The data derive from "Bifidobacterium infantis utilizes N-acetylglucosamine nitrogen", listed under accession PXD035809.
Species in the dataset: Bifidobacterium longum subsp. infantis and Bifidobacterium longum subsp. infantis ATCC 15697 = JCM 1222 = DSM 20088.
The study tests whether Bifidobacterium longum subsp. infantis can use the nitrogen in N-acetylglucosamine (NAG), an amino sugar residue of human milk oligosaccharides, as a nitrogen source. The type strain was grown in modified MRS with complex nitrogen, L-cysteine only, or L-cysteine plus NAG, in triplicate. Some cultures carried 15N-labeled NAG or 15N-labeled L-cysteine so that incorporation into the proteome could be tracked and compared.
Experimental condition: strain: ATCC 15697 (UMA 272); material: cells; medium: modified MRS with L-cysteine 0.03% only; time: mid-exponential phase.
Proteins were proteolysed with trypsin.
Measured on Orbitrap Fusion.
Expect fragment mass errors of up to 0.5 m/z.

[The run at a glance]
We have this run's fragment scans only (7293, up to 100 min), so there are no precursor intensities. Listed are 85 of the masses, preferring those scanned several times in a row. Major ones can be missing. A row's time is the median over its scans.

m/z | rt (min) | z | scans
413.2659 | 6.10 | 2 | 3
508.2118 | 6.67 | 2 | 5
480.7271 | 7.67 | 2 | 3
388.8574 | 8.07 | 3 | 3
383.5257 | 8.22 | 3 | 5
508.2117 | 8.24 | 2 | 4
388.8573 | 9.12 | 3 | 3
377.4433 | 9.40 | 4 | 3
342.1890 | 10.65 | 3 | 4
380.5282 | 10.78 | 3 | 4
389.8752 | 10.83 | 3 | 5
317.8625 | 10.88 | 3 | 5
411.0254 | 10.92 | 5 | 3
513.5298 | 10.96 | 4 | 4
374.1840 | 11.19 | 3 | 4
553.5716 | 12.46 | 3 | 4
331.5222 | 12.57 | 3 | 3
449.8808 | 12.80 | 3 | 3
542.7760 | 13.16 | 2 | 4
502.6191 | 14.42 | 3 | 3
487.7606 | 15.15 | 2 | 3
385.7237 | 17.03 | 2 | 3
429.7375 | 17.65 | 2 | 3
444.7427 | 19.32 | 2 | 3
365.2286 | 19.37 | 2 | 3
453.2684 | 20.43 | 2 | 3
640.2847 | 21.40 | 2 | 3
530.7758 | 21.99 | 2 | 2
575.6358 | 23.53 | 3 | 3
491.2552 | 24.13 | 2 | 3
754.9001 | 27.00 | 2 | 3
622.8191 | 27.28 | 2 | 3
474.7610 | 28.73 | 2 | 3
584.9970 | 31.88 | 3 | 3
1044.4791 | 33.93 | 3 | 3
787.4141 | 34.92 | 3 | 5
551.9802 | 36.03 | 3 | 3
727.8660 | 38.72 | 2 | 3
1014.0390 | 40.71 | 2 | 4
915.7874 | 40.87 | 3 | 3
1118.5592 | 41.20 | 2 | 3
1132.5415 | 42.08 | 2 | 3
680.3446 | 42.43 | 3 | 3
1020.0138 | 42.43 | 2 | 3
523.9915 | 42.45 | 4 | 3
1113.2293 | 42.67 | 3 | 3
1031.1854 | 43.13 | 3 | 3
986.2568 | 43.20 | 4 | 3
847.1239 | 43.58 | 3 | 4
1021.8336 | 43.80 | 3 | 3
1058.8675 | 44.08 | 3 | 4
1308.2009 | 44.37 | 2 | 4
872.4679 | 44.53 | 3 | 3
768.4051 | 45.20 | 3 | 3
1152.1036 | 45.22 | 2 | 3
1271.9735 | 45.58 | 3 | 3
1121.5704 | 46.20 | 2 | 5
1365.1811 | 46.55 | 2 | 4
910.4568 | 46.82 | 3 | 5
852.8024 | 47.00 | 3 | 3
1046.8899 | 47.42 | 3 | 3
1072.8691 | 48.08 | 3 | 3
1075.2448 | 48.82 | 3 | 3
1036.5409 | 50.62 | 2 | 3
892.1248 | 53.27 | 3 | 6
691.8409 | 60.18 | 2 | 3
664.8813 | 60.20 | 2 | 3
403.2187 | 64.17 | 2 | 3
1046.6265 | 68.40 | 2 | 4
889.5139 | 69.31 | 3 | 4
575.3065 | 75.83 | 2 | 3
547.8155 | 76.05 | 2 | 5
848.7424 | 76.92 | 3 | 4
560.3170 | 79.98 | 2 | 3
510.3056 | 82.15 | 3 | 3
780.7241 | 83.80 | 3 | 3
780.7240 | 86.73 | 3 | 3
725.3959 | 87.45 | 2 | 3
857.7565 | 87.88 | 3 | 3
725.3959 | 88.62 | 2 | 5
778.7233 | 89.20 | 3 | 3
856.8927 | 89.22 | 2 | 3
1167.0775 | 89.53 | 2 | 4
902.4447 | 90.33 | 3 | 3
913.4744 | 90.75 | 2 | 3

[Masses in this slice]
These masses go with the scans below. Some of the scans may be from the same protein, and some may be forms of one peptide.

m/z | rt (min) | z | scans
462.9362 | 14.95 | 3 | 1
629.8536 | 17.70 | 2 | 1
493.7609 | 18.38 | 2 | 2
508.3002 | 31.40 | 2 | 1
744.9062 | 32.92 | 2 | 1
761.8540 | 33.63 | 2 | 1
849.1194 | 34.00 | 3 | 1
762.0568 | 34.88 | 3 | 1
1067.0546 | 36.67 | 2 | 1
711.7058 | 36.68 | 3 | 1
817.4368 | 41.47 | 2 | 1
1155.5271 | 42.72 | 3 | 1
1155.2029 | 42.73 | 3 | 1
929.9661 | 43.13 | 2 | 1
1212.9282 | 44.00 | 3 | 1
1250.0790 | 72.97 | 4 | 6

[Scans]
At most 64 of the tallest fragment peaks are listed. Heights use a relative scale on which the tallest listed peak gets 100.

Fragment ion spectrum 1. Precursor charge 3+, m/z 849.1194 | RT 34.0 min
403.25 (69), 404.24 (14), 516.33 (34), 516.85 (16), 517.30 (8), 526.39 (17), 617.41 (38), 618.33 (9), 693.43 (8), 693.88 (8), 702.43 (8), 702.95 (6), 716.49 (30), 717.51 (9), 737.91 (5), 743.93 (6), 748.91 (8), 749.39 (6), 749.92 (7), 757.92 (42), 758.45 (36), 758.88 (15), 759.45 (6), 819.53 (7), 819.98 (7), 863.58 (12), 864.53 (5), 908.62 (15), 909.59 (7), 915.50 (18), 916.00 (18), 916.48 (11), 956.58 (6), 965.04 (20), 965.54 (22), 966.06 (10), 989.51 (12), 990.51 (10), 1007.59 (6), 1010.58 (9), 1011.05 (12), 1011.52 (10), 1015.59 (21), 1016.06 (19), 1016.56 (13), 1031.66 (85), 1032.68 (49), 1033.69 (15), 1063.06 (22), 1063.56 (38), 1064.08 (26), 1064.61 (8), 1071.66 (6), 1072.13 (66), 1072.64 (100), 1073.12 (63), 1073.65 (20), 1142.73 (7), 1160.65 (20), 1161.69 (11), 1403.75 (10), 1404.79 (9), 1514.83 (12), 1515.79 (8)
Peak annotations: y3 +PMR at 403.25, y4 +L at 516.33, y5 +T at 617.41, y6 +V at 716.49, y7 +F at 863.58, y9 +PA at 1031.66, y10 +E at 1160.65, y13 +GGE at 1403.75, y13^2 at 702.43, y14^2 +A at 737.91, y15^2 +Y at 819.53, y19^2 at 1010.58, b5 at 526.39, b9 at 908.62, b10 +Y at 1071.66, b11 +A at 1142.73, b15 at 1514.83, b15^2 at 757.92, b18^2 +PAF at 915.50, b19^2 +V at 965.04, b20^2 +T at 1015.59, b21^2 +L at 1072.13, b21-NH3^2 or b21-H2O^2 at 1063.56, y3 iso1 at 404.24, y5 iso1 at 618.33, y6 iso1 at 717.51, y7 iso1 at 864.53, b9 iso1 at 909.59, y9 iso1 at 1032.68, y10 iso1 at 1161.69, y13 iso1 at 1404.79, b15 iso1 at 1515.79
Best candidate: VANKIPATIYAGGEEPAFVTLPMR
Confidence in the match: very likely, 90%
Protein: Large ribosomal subunit protein bL25 (rplY, B7GS74)

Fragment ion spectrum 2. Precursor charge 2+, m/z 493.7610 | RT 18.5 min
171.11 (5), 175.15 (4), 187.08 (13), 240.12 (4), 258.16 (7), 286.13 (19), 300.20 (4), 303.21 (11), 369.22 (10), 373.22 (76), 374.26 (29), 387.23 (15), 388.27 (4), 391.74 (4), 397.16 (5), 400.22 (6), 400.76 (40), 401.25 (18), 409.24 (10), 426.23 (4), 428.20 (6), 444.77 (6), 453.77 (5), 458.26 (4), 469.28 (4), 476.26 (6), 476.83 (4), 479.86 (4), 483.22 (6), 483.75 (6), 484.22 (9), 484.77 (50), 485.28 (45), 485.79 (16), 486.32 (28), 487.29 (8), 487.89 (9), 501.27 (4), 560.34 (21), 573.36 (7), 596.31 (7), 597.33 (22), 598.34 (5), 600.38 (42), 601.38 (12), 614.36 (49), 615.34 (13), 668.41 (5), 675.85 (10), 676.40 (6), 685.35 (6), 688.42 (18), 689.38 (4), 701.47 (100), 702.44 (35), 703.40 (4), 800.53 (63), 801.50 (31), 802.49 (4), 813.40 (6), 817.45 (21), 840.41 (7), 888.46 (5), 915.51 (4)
Peak annotations: y3 +PEK at 373.22, y4 +L at 486.32, y5 +N at 600.38, y6 +T at 701.47, y7 +V at 800.53, y7^2 at 400.76, y8 +D at 915.51, y8^2 at 458.26, b2 +AD at 187.08, b3 +V at 286.13, b4 +T at 387.23, b5 +N at 501.27, b6 +L at 614.36, b8 +PE at 840.41, y4-NH3 at 469.28, b4-H2O at 369.22, b5-H2O at 483.22, b5-NH3 at 484.22, b6-H2O at 596.31, b6-NH3 at 597.33, p-H2O^2 at 484.77, b4 iso1 at 388.27, y4 iso1 at 487.29, b6-NH3 iso1 at 598.34, y5 iso1 at 601.38, b6 iso1 at 615.34, y6 iso1 at 702.44, y7 iso1 at 801.50
Best candidate: ADVTNLPEK
Confidence in the match: near certain, 99%
Protein: Large ribosomal subunit protein bL25 (rplY, B7GS74)

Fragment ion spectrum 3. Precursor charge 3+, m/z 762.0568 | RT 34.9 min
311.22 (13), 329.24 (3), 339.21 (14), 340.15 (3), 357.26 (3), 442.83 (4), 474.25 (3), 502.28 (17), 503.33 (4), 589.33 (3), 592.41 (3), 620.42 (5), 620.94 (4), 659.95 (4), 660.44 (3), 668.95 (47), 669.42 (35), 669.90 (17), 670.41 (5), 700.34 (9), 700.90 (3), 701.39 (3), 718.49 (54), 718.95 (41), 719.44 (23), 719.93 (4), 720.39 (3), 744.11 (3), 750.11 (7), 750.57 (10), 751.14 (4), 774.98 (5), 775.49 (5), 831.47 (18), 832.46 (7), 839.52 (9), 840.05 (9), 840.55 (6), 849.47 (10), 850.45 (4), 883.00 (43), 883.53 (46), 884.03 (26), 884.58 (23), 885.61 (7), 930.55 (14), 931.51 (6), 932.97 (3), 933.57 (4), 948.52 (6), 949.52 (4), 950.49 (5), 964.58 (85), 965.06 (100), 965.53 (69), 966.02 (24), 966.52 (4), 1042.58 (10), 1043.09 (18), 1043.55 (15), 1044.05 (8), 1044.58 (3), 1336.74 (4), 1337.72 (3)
Peak annotations: y8^2 at 442.83, y11^2 +HSM at 620.42, y12 +P at 1336.74, y12^2 at 668.95, y13^2 +V at 718.49, y14^2 +L at 774.98, y15^2 +E at 839.52, y16^2 +S at 883.00, y17^2 +Y at 964.58, y19^2 +GV at 1042.58, b4 at 357.26, b8 at 849.47, b9 +V at 948.52, b13^2 at 700.90, b4-H2O at 339.21, b5-H2O at 502.28, b8-H2O at 831.47, b9-H2O at 930.55, a4 at 329.24, b5-H2O iso1 at 503.33, b8-H2O iso1 at 832.46, b8 iso1 at 850.45, b9-H2O iso1 at 931.51, b9 iso1 at 949.52, y12 iso1 at 1337.72
Best candidate: EAGVYSELVPHSMPVDEILAK
Confidence in the match: very likely, 90%
Protein: GMP synthase [glutamine-hydrolyzing] (guaA, Q8G5P4)

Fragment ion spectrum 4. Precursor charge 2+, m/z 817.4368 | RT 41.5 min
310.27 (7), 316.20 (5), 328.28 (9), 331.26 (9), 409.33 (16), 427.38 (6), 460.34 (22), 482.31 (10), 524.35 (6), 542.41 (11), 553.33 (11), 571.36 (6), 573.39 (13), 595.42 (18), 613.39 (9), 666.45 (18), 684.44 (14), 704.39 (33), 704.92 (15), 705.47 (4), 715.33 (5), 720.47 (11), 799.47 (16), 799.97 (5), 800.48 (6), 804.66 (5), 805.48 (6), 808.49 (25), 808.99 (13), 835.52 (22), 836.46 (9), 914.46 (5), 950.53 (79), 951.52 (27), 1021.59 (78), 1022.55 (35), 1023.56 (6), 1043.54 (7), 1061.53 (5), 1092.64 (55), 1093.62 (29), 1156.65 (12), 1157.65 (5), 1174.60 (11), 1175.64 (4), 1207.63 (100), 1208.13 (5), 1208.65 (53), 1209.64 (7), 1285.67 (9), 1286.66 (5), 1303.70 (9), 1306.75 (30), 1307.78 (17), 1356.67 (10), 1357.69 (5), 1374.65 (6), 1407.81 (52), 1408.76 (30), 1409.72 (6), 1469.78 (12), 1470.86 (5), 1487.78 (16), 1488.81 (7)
Peak annotations: y3 +ALK at 331.26, y4 +E at 460.34, y5 +L at 573.39, y6 +F at 720.47, y7 +D at 835.52, y8 +D at 950.53, y9 +A at 1021.59, y10 +A at 1092.64, y11 +D at 1207.63, y12 +V at 1306.75, y13 +T at 1407.81, y13^2 at 704.39, b3 +LIT at 328.28, b4 +V at 427.38, b5 +D at 542.41, b6 +A at 613.39, b7 +A at 684.44, b8 +D at 799.47, b9 +D at 914.46, b10 +F at 1061.53, b11 +L at 1174.60, b12 +E at 1303.70, b13 +A at 1374.65, b14 +L at 1487.78, b3-H2O at 310.27, b4-H2O at 409.33, b5-H2O at 524.35, b6-H2O at 595.42, b7-H2O at 666.45, b10-H2O at 1043.54, b11-H2O at 1156.65, b12-H2O at 1285.67, b13-H2O at 1356.67, b14-H2O at 1469.78, p-H2O^2 at 808.49, y7 iso1 at 836.46, y8 iso1 at 951.52, y9 iso1 at 1022.55, y10 iso1 at 1093.62, b11 iso1 at 1175.64, b12-H2O iso1 at 1286.66, y12 iso1 at 1307.78, b13-H2O iso1 at 1357.69, y13 iso1 at 1408.76, b14-H2O iso1 at 1470.86, b14 iso1 at 1488.81
Best candidate: LITVDAADDFLEALK
Confidence in the match: near certain, 99%
Protein: a variant or close relative of GMP synthase [glutamine-hydrolyzing] (guaA, Q8G5P4)

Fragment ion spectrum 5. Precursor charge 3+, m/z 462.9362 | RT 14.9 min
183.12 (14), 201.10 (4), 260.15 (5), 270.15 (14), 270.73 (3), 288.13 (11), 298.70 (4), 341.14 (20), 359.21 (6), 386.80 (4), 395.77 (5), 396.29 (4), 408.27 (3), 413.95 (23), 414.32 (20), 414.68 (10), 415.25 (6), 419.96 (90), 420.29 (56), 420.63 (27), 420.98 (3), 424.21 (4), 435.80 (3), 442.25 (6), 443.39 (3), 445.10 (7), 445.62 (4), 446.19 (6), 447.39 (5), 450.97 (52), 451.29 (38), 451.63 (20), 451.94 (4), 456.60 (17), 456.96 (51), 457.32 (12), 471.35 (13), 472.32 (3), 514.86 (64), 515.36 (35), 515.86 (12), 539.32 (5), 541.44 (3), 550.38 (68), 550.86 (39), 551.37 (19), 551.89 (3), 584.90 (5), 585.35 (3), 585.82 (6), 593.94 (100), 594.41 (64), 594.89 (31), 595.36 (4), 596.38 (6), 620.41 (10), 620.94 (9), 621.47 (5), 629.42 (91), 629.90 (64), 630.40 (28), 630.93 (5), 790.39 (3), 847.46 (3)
Peak annotations: y4 at 471.35, y8^2 at 435.80, y10^2 +SA at 514.86, y11^2 +A at 550.38, y12^2 +S at 593.94, y13^2 +A at 629.42, y13^3 at 419.96, b2 +[Acetyl]-SA at 201.10, b3 +S at 288.13, b2-H2O at 183.12, b3-H2O at 270.15, b4-H2O at 341.14, a3 at 260.15, p-H2O^3 at 456.96, y4 iso1 at 472.32
Best candidate: [Acetyl]-SASASATVAKPVKK
Confidence in the match: near certain, 99%
Protein: Major facilitator superfamily MFS_1 (Blon_0360, B7GMX8)

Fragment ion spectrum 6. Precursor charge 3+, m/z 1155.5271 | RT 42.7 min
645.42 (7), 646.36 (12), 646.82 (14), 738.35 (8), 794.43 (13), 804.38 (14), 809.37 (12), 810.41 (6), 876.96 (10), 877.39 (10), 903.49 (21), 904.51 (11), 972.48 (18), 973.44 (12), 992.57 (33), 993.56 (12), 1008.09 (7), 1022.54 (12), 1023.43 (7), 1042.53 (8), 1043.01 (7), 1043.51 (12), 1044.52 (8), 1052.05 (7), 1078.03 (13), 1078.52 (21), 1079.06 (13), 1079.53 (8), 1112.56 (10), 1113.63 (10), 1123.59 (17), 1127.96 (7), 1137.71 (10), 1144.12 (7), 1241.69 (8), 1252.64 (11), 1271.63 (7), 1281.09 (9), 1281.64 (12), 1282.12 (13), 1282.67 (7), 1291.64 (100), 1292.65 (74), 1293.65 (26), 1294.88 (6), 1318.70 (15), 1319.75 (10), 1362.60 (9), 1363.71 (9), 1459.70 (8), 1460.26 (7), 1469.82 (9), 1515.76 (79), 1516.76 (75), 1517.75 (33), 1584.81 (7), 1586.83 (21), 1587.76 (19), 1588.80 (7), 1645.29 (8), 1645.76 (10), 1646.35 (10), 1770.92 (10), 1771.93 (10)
Peak annotations: no ion series assigned
Best candidate: not identified

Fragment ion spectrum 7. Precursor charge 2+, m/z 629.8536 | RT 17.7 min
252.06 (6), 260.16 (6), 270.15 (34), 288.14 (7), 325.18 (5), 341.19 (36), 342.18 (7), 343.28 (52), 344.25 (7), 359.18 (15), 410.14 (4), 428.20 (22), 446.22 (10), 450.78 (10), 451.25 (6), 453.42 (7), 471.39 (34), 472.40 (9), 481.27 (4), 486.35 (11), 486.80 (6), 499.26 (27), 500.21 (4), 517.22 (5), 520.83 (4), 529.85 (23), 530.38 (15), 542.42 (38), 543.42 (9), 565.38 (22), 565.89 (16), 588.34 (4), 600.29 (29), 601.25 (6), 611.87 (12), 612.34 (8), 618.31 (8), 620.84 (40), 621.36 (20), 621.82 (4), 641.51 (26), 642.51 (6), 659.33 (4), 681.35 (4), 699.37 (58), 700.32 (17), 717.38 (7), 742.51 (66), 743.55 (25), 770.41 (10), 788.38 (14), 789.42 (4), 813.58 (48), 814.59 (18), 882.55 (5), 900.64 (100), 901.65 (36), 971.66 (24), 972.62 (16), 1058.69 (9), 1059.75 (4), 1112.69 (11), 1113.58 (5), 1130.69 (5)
Against scan 5, the neutral mass is about 128.09 Da lighter. The peaks in common include that scan's b3. Moved by the same mass, divided by the ion's charge: scan 5's y4 to 343.28 (y3 here), y11^2 to 486.35 (y10^2 here), y12^2 to 529.85 (y11^2 here), y13^2 to 565.38 (y12^2 here).
Peak annotations: y3 +PVK at 343.28, y4 +K at 471.39, y5 +A at 542.42, y6 +V at 641.51, y7 +T at 742.51, y8 +A at 813.58, y9 +S at 900.64, y10 +A at 971.66, y10^2 at 486.35, y11 +S at 1058.69, y11^2 at 529.85, y12^2 +A at 565.38, b3 +[Acetyl]-SAS at 288.14, b4 +A at 359.18, b5 +S at 446.22, b6 +A at 517.22, b7 +T at 618.31, b8 +V at 717.38, b9 +A at 788.38, b12 +KPV at 1112.69, y3-H2O at 325.18, y4-H2O at 453.42, y9-H2O at 882.55, y11-H2O^2 at 520.83, b3-H2O at 270.15, b4-H2O at 341.19, b5-H2O at 428.20, b6-H2O at 499.26, b7-H2O at 600.29, b8-H2O at 699.37, b9-H2O at 770.41, a3 at 260.16, p-H2O^2 at 620.84, y4 iso1 at 472.40, b6-H2O iso1 at 500.21, y5 iso1 at 543.42, b7-H2O iso1 at 601.25, y6 iso1 at 642.51, b8-H2O iso1 at 700.32, y7 iso1 at 743.55, b9 iso1 at 789.42, y8 iso1 at 814.59, y9 iso1 at 901.65, y10 iso1 at 972.62, y11 iso1 at 1059.75, b12 iso1 at 1113.58
Best candidate: [Acetyl]-SASASATVAKPVK
Confidence in the match: near certain, 99%
Protein: Major facilitator superfamily MFS_1 (Blon_0360, B7GMX8)

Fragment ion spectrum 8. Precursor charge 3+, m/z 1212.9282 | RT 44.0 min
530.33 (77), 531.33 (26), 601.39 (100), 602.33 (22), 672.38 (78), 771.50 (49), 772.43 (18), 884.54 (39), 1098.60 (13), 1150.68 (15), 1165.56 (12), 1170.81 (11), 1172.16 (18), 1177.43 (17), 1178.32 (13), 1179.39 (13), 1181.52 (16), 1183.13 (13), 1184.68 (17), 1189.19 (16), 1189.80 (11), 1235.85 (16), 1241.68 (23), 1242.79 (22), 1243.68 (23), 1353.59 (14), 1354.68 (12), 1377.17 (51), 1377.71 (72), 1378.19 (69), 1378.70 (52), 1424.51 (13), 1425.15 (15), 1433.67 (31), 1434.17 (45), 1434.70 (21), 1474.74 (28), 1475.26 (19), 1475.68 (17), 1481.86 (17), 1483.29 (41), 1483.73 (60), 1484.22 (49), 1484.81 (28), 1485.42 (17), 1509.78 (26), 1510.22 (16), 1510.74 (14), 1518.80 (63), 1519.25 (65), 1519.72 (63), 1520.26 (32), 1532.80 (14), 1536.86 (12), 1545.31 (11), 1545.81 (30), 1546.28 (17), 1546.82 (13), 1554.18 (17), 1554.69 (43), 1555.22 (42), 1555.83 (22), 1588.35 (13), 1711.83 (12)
Peak annotations: y6 at 530.33, y7 +A at 601.39, y8 +A at 672.38, y9 +V at 771.50, y10 +L at 884.54, y13 +SNV at 1184.68, y14 +G at 1241.68, b12 at 1353.59, b13 +Q at 1481.86, b15 +TE at 1711.83, b20^2 at 1098.60, b26^2 at 1377.17, b27^2 +L at 1434.17, b28^2 +V at 1483.29, b29^2 +A at 1518.80, b30^2 +A at 1554.18, y26-H2O^2 at 1235.85, b22-H2O^2 at 1189.80, b29-H2O^2 at 1509.78, y31^2 or b30-H2O^2 at 1545.31, y6 iso1 at 531.33, y7 iso1 at 602.33, y9 iso1 at 772.43, y14 iso1 at 1242.79, b12 iso1 at 1354.68
Best candidate: FAESLPFELDGFQTEANDALEAGSNVLVAAPTGAGK
Confidence in the match: very likely, 90%
Protein: DEAD/DEAH box helicase domain protein (Blon_1172, B7GR32)

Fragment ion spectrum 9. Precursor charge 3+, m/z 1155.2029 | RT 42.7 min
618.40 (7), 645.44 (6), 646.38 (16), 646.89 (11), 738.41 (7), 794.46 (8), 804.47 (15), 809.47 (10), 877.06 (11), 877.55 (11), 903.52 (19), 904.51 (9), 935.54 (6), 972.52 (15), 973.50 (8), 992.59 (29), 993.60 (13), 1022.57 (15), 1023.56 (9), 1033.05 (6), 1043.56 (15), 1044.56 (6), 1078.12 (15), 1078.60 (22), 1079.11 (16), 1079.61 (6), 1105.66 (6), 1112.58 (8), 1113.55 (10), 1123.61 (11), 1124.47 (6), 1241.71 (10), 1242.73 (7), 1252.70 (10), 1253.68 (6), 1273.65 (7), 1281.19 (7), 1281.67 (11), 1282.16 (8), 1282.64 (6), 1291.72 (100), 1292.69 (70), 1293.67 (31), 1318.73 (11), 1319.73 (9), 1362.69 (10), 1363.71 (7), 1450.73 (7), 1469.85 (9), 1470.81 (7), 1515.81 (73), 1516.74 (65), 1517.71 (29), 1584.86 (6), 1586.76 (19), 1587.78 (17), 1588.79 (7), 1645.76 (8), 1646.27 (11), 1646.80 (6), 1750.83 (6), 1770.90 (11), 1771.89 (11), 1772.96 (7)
Peak annotations: y5 at 618.40, y6 +W at 804.47, y7 +M at 935.54, y8 +S at 1022.57, y9 +T at 1123.61, y11 +PA at 1291.72, y11^2 at 646.38, y12 +A at 1362.69, y23^2 at 1281.19, b8 at 903.52, b10 +PL at 1113.55, b11 +Q at 1241.71, b13 +DI at 1469.85, b14 +D at 1584.86, b16 +SV at 1770.90, y9-H2O at 1105.66, y11-H2O at 1273.65, b16-H2O^2 at 877.06, b20-H2O^2 at 1078.12, a6 at 645.44, a9 at 972.52, b8 iso1 at 904.51, y8 iso1 at 1023.56, y9 iso1 at 1124.47, b11 iso1 at 1242.73, y11 iso1 at 1292.69, y12 iso1 at 1363.71, b13 iso1 at 1470.81, b16 iso1 at 1771.89
Best candidate: YVAPIEETPLQDIDSVDESAPATSMWADAWR
Confidence in the match: very likely, 90%
Protein: Binding-protein-dependent transport systems inner membrane component (Blon_0924, B7GQE4)

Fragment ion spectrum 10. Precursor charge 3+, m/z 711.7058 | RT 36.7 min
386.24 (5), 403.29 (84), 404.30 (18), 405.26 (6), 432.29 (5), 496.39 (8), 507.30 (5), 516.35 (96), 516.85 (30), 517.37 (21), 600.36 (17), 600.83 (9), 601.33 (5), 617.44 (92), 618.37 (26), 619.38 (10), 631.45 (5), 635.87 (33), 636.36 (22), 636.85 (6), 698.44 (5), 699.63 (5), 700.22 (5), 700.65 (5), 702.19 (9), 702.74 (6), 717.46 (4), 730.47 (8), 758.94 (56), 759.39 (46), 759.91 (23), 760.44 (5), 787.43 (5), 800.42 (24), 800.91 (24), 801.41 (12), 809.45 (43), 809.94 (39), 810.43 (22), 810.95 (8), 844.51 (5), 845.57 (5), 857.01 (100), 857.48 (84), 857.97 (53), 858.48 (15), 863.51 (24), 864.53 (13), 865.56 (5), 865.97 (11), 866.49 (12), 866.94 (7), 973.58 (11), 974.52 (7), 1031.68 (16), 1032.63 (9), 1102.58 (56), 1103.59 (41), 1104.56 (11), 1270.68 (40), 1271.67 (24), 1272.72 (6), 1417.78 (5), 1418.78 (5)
Relative to scan 1, this peptide measures about 412.24 Da lighter. The peaks in common include scan 1's y3, y4, y5, y7 and y9. Moved by the same mass, divided by the ion's charge: scan 1's b9 to 496.39 (b5 here), b11 to 730.47 (b7 here), b15 to 1102.58 (b11 here), b19^2 to 758.94 (b15^2 here), b20^2 to 809.45 (b16^2 here).
Peak annotations: y3 +PMR at 403.29, y4 +L at 516.35, y5 +T at 617.44, y7 +FV at 863.51, y7^2 at 432.29, y9 +PA at 1031.68, b5 at 496.39, b7 +YA at 730.47, b8 +G at 787.43, b9 +G at 844.51, b10 +E at 973.58, b11 +E at 1102.58, b13 +PA at 1270.68, b13^2 at 635.87, b14 +F at 1417.78, b15^2 +V at 758.94, b16^2 +T at 809.45, b17^2 +L at 865.97, y3-NH3 at 386.24, y6-H2O at 698.44, b16-H2O^2 at 800.42, b17-H2O^2 at 857.01, a6 at 631.45, b12^2 or y5-NH3 at 600.36, y3 iso1 at 404.30, y5 iso1 at 618.37, y7 iso1 at 864.53, b10 iso1 at 974.52, y9 iso1 at 1032.63, b11 iso1 at 1103.59, b13 iso1 at 1271.67, b14 iso1 at 1418.78
Best candidate: IPATIYAGGEEPAFVTLPMR
Confidence in the match: near certain, 99%
Protein: Large ribosomal subunit protein bL25 (rplY, B7GS74)

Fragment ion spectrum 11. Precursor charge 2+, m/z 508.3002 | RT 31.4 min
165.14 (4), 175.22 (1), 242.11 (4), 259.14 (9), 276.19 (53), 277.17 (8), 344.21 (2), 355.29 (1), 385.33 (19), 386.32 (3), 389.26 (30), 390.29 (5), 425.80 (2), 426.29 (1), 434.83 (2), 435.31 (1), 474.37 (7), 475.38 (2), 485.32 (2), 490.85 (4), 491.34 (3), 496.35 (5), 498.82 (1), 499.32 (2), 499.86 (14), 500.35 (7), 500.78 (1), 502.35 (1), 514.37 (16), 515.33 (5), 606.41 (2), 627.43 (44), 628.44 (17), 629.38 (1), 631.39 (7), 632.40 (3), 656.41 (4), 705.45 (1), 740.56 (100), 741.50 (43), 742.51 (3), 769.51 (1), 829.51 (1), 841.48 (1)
Peak annotations: y3 +PLR at 385.33, y4 +E at 514.37, y5 +I at 627.43, y6 +L at 740.56, b2 +FQ at 276.19, b3 +L at 389.26, b4 +I at 502.35, b5 +E at 631.39, b7 +PL at 841.48, y4-H2O at 496.35, b2-NH3 at 259.14, a4 at 474.37, y3 iso1 at 386.32, b3 iso1 at 390.29, y4 iso1 at 515.33, y5 iso1 at 628.44, b5 iso1 at 632.40, y6 iso1 at 741.50
Best candidate: FQLIEPLR
Confidence in the match: near certain, 99%
Protein: GMP synthase [glutamine-hydrolyzing] (guaA, Q8G5P4)

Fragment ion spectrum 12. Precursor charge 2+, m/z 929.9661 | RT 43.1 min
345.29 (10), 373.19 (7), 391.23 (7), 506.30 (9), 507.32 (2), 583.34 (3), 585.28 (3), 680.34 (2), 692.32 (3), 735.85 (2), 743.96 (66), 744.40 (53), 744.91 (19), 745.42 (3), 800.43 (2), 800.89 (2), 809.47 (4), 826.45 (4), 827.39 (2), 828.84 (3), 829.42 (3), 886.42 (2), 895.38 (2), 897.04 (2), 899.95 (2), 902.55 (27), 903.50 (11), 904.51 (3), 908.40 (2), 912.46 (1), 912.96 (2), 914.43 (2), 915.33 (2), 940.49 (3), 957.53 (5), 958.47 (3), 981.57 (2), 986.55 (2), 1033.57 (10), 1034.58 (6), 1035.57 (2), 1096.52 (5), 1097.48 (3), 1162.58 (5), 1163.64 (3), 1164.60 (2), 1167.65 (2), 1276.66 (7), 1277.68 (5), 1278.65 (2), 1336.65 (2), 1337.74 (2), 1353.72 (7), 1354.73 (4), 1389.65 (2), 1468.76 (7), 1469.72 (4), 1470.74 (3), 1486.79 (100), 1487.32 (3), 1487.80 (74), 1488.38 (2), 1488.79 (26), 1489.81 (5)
Peak annotations: y3 +PFK at 391.23, y4 +D at 506.30, y5 +W at 692.32, y7 +PL at 902.55, y8 +M at 1033.57, y9 +E at 1162.58, y10 +N at 1276.66, y11 +L at 1389.65, y12 +P at 1486.79, y12^2 at 743.96, b4 at 373.19, b6 +PL at 583.34, b8 +NE at 826.45, b9 +M at 957.53, b11 +PL at 1167.65, b12 +W at 1353.72, b7-NH3 at 680.34, b8-NH3 at 809.47, b9-NH3 at 940.49, b12-NH3 at 1336.65, a4 at 345.29, y4 iso1 at 507.32, b8 iso1 at 827.39, y7 iso1 at 903.50, b9 iso1 at 958.47, y8 iso1 at 1034.58, y9 iso1 at 1163.64, y10 iso1 at 1277.68, b12-NH3 iso1 at 1337.74, b12 iso1 at 1354.73
Best candidate: AMGIPLNEMPLWDPFK
Confidence in the match: near certain, 99%
Protein: Quinolinate synthase (nadA, B7GQD0)

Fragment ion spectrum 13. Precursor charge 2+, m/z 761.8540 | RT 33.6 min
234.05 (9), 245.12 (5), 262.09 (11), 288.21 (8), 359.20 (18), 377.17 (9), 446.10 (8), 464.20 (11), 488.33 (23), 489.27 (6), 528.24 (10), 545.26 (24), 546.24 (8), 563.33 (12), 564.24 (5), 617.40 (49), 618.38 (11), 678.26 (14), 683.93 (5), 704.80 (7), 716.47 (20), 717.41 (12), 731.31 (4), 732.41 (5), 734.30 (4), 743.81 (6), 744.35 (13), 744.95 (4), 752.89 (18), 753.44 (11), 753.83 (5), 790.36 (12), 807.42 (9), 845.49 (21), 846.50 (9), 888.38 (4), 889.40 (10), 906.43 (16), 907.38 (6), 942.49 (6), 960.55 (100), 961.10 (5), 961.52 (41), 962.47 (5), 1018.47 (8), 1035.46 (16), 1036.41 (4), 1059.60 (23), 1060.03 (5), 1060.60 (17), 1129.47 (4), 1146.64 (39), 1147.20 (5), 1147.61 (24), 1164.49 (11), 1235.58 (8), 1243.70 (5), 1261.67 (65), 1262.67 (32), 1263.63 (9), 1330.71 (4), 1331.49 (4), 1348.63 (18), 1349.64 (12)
Peak annotations: y2 +LR at 288.21, y4 +EA at 488.33, y5 +E at 617.40, y6 +V at 716.47, y7 +E at 845.49, y8 +D at 960.55, y9 +V at 1059.60, y10 +S at 1146.64, y11 +D at 1261.67, y12^2 +F at 704.80, b2 +NF at 262.09, b3 +D at 377.17, b4 +S at 464.20, b5 +V at 563.33, b6 +D at 678.26, b7 +E at 807.42, b8 +V at 906.43, b9 +E at 1035.46, b10 +E at 1164.49, b11 +A at 1235.58, b12 +L at 1348.63, y8-H2O at 942.49, y11-H2O at 1243.70, b2-NH3 at 245.12, b4-H2O at 446.10, b5-H2O at 545.26, b7-NH3 at 790.36, b8-H2O at 888.38, b8-NH3 at 889.40, b9-NH3 at 1018.47, b12-H2O at 1330.71, b12-NH3 at 1331.49, a2 at 234.05, b3-H2O or y3 at 359.20, p-H2O^2 at 752.89, y4 iso1 at 489.27, b5 iso1 at 564.24, y5 iso1 at 618.38, y6 iso1 at 717.41, y7 iso1 at 846.50, b8 iso1 at 907.38, b9 iso1 at 1036.41, y11 iso1 at 1262.67, b12 iso1 at 1349.64
Best candidate: NFDSVDEVEEALR
Confidence in the match: near certain, 99%
Protein: Bile salt hydrolase/transferase (Blon_1453, B7GRV6)

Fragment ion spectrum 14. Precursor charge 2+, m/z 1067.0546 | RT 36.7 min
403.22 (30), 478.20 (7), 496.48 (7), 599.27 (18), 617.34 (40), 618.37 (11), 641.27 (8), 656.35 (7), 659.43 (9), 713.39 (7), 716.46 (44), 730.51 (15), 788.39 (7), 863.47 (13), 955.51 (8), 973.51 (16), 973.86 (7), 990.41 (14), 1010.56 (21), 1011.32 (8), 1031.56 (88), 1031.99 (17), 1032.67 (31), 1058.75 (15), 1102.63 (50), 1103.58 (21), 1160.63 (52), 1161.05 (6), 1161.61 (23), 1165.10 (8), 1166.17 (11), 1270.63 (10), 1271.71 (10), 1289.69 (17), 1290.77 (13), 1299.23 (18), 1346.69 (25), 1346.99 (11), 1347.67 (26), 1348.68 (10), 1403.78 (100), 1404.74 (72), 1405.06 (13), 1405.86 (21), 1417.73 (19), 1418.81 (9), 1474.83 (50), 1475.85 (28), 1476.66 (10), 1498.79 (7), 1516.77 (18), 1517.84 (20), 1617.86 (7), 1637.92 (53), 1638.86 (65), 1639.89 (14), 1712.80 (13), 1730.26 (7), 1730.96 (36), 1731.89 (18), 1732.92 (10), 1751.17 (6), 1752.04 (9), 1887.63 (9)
Same neutral mass as scan 10, at another charge and at about the same time. Recurring here: scan 10's b10, b11, b13, b14, y3, y5, y7 and y9.
Peak annotations: y3 +PMR at 403.22, y5 +TL at 617.34, y6 +V at 716.46, y7 +F at 863.47, y9 +PA at 1031.56, y10 +E at 1160.63, y11 +E at 1289.69, y12 +G at 1346.69, y13 +G at 1403.78, y14 +A at 1474.83, y15 +Y at 1637.92, y19^2 at 1010.56, b5 at 496.48, b6 +Y at 659.43, b7 +A at 730.51, b10 +GGE at 973.51, b11 +E at 1102.63, b13 +PA at 1270.63, b14 +F at 1417.73, b15 +V at 1516.77, b16 +T at 1617.86, b17 +L at 1730.96, y5-H2O at 599.27, y11-H2O at 1271.71, b5-H2O at 478.20, b6-H2O at 641.27, b7-NH3 at 713.39, b10-H2O at 955.51, b15-H2O at 1498.79, y5 iso1 at 618.37, b11 iso1 at 1103.58, y11 iso1 at 1290.77, y13 iso1 at 1404.74, b14 iso1 at 1418.81, y14 iso1 at 1475.85, b15 iso1 at 1517.84, y15 iso1 at 1638.86, b17 iso1 at 1731.89
Best candidate: IPATIYAGGEEPAFVTLPMR
Confidence in the match: near certain, 99%
Protein: Large ribosomal subunit protein bL25 (rplY, B7GS74)

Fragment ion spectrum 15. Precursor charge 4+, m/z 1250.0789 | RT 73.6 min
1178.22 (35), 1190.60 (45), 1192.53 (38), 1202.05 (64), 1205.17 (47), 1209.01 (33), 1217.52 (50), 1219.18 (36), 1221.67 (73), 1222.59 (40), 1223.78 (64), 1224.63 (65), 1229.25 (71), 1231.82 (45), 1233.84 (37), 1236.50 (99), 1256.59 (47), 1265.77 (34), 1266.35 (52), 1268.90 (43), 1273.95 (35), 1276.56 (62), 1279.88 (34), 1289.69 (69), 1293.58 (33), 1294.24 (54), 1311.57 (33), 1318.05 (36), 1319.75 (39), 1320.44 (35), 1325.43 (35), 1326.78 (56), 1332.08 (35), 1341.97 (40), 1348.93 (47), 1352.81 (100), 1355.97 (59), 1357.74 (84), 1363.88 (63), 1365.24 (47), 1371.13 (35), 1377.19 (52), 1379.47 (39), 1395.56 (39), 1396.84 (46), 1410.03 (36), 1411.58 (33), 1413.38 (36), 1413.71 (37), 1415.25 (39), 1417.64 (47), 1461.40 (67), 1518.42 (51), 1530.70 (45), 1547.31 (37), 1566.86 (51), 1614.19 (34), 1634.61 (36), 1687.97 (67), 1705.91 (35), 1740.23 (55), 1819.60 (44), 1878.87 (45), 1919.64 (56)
Peak annotations: no ion series assigned
Best candidate: not identified

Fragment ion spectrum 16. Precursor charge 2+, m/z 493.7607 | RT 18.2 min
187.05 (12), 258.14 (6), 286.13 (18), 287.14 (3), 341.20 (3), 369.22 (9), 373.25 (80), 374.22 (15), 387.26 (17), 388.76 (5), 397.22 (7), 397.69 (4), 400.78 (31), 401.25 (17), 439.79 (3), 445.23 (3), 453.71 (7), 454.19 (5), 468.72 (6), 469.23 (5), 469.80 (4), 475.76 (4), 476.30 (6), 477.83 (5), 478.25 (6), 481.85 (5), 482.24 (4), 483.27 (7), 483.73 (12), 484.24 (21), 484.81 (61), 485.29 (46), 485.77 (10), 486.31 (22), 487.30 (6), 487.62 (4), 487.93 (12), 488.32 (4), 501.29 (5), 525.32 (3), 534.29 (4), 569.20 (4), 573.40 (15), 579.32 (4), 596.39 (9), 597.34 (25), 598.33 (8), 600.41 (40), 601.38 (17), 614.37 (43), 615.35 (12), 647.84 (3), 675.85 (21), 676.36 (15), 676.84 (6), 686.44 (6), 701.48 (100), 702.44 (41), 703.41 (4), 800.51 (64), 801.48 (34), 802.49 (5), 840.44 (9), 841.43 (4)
Same precursor as scan 2 and at about the same time. The peaks in common include scan 2's b6, b8, y3, y4, y5, y6, y7 and y7^2.
Peak annotations: y3 +PEK at 373.25, y4 +L at 486.31, y5 +N at 600.41, y6 +T at 701.48, y7 +V at 800.51, y7^2 at 400.78, b2 +AD at 187.05, b3 +V at 286.13, b4 +T at 387.26, b5 +N at 501.29, b6 +L at 614.37, b8 +PE at 840.44, b4-H2O at 369.22, b5-H2O at 483.27, b5-NH3 at 484.24, b6-H2O at 596.39, b6-NH3 at 597.34, p-H2O^2 at 484.81, y3 iso1 at 374.22, y4 iso1 at 487.30, b6-NH3 iso1 at 598.33, y5 iso1 at 601.38, b6 iso1 at 615.35, y6 iso1 at 702.44, y7 iso1 at 801.48, b8 iso1 at 841.43
Best candidate: ADVTNLPEK
Confidence in the match: near certain, 99%
Protein: Large ribosomal subunit protein bL25 (rplY, B7GS74)

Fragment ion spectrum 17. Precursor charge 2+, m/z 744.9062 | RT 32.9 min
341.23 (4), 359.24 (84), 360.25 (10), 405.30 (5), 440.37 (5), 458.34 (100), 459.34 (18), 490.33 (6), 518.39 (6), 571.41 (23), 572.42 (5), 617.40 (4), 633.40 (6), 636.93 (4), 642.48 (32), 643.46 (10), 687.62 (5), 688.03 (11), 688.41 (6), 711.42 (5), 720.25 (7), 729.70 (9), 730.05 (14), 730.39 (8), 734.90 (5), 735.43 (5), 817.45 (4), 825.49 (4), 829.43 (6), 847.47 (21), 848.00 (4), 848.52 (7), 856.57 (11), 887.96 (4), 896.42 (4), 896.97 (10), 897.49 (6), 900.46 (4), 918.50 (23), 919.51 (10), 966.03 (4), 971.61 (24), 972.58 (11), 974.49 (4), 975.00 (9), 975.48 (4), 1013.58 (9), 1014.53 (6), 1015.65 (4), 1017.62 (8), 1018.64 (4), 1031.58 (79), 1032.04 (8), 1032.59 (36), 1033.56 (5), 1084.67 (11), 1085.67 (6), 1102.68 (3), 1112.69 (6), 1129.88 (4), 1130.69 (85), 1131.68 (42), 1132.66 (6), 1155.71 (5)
Peak annotations: y3 +PSR at 359.24, y4 +V at 458.34, y5 +I at 571.41, y6 +A at 642.48, y8 +DV at 856.57, y9 +D at 971.61, y10 +L at 1084.67, y11 +A at 1155.71, y13^2 +GY at 688.41, b4 at 405.30, b5 +L at 518.39, b6 +D at 633.40, b8 +DV at 847.47, b9 +A at 918.50, b10 +I at 1031.58, b11 +V at 1130.69, y3-H2O at 341.23, y4-H2O at 440.37, b7-H2O at 730.39, b8-H2O at 829.43, b9-H2O at 900.46, b10-H2O at 1013.58, b11-H2O at 1112.69, a5 at 490.33, a11 at 1102.68, y3 iso1 at 360.25, y4 iso1 at 459.34, y5 iso1 at 572.42, y6 iso1 at 643.46, b9 iso1 at 919.51, y9 iso1 at 972.58, b10-H2O iso1 at 1014.53, y10 iso1 at 1085.67, b11 iso1 at 1131.68
Best candidate: LGYALDDVAIVPSR
Confidence in the match: near certain, 99%
Protein: IMP dehydrogenase family protein (Blon_1052, B7GQR4)

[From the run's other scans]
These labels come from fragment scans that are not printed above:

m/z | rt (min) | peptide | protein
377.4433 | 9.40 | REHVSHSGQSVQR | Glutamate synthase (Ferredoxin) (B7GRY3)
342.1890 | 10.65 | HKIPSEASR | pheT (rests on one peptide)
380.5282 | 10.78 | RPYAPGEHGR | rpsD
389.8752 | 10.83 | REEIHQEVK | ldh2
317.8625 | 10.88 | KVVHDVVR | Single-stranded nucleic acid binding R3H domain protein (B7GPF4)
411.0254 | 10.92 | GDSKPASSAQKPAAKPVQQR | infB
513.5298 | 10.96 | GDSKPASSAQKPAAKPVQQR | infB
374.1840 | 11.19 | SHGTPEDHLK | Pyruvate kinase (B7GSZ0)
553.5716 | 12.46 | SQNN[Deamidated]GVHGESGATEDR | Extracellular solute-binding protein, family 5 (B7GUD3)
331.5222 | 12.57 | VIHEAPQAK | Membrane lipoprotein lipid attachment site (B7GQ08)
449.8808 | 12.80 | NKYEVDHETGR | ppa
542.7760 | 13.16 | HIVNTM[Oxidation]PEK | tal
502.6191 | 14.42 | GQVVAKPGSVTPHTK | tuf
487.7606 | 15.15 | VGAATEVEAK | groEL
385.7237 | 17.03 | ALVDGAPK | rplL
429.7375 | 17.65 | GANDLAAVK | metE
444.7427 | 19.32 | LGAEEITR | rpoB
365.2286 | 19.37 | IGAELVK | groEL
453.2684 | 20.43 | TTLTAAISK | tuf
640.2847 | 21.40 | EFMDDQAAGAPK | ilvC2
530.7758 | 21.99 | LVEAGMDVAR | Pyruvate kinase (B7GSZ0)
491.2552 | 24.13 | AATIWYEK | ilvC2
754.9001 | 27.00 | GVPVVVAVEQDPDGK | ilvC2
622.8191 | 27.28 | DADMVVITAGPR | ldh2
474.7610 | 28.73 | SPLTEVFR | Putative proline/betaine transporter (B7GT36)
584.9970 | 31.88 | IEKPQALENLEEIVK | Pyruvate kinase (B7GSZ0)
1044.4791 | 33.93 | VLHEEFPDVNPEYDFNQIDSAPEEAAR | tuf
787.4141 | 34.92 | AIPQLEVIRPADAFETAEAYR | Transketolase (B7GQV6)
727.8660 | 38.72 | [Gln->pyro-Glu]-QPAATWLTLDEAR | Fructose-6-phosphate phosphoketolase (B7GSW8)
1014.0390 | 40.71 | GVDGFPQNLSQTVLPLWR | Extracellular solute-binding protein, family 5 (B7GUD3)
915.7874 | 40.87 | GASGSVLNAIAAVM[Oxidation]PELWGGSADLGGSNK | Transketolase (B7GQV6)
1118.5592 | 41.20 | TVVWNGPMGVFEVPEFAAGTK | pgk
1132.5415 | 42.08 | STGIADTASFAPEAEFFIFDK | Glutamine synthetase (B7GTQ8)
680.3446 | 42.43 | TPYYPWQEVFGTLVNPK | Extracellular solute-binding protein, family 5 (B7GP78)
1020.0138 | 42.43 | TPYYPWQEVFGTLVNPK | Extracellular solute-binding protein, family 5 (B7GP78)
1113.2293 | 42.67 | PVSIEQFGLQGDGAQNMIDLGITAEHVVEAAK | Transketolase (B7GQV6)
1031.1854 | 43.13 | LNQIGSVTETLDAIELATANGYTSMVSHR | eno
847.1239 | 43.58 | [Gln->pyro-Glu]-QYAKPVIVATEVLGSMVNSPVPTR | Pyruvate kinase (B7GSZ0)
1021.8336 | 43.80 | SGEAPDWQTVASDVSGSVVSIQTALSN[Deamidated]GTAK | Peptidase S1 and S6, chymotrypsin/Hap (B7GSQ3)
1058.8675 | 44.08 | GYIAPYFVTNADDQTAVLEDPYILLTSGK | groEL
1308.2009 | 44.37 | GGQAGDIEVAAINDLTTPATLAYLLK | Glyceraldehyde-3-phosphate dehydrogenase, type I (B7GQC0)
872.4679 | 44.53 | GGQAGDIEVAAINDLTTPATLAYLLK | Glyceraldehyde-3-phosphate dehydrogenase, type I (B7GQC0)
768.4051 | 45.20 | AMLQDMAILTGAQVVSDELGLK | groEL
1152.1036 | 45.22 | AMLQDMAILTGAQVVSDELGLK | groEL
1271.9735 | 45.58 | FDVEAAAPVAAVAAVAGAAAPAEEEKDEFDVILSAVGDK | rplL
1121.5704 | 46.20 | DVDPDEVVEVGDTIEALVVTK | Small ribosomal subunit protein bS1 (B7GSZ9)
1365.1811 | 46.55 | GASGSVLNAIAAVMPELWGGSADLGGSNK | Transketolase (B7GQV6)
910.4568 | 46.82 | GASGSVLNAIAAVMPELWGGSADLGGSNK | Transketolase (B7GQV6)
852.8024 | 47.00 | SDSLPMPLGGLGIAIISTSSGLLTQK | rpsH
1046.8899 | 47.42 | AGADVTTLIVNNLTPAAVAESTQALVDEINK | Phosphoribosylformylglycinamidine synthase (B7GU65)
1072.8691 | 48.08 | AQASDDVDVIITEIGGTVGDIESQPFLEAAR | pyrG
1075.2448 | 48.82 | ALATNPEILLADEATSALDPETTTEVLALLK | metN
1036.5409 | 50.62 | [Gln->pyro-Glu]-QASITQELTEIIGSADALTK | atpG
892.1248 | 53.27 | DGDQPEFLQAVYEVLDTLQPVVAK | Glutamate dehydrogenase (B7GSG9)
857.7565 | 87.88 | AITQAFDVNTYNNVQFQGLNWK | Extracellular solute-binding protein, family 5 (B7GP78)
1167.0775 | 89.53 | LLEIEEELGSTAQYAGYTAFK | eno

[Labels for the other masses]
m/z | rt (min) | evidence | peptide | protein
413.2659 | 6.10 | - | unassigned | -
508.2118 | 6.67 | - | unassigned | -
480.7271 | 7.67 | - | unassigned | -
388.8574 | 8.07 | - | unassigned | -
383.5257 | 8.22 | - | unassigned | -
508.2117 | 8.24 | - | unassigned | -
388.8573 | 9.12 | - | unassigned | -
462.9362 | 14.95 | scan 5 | [Acetyl]-SASASATVAKPVKK | Major facilitator superfamily MFS_1 (B7GMX8)
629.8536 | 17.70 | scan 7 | [Acetyl]-SASASATVAKPVK | Major facilitator superfamily MFS_1 (B7GMX8)
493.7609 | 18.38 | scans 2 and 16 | ADVTNLPEK | rplY
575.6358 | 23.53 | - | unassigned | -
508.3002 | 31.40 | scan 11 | FQLIEPLR | guaA
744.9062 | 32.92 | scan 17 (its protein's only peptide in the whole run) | LGYALDDVAIVPSR | IMP dehydrogenase family protein (B7GQR4) (rests on one peptide)
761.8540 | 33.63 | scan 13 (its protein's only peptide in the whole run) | NFDSVDEVEEALR | Bile salt hydrolase/transferase (B7GRV6) (rests on one peptide)
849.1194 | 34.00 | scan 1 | VANKIPATIYAGGEEPAFVTLPMR | rplY
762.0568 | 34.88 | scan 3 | EAGVYSELVPHSMPVDEILAK | guaA
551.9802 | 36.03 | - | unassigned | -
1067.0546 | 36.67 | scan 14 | IPATIYAGGEEPAFVTLPMR | rplY
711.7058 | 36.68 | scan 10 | IPATIYAGGEEPAFVTLPMR | rplY
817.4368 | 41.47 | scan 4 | LITVDAADDFLEALK | a variant or close relative of guaA
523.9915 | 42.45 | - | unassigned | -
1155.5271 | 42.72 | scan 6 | unassigned | -
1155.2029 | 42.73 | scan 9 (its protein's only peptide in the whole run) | YVAPIEETPLQDIDSVDESAPATSMWADAWR | Binding-protein-dependent transport systems inner membrane component (B7GQE4) (rests on one peptide)
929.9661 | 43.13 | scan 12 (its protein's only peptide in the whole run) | AMGIPLNEMPLWDPFK | nadA (rests on one peptide)
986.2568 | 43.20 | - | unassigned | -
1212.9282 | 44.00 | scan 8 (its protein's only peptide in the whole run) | FAESLPFELDGFQTEANDALEAGSNVLVAAPTGAGK | DEAD/DEAH box helicase domain protein (B7GR32) (rests on one peptide)
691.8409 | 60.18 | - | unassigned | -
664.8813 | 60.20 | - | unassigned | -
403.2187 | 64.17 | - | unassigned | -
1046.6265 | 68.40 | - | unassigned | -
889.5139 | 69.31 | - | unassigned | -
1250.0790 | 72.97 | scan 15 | unassigned | -
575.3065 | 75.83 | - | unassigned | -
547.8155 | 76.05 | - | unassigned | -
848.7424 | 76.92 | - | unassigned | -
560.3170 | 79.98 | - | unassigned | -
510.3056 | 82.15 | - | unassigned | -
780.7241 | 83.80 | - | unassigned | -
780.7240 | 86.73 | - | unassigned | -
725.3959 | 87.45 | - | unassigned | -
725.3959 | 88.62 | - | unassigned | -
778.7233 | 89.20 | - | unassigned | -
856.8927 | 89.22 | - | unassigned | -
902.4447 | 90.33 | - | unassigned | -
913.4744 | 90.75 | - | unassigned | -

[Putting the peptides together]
- Scans 1, 2, 10, 14 and 16: 3 peptides of Large ribosomal subunit protein bL25 (rplY, B7GS74). These scans cover residues 25-48 and 129-137 of its 207 residues.
- Scans 3, 4 and 11: 3 peptides of GMP synthase [glutamine-hydrolyzing] (guaA, Q8G5P4) or of its close relatives.
- Scans 5 and 7: 2 peptides of Major facilitator superfamily MFS_1 (Blon_0360, B7GMX8). These scans cover residues 19-32 of its 454 residues.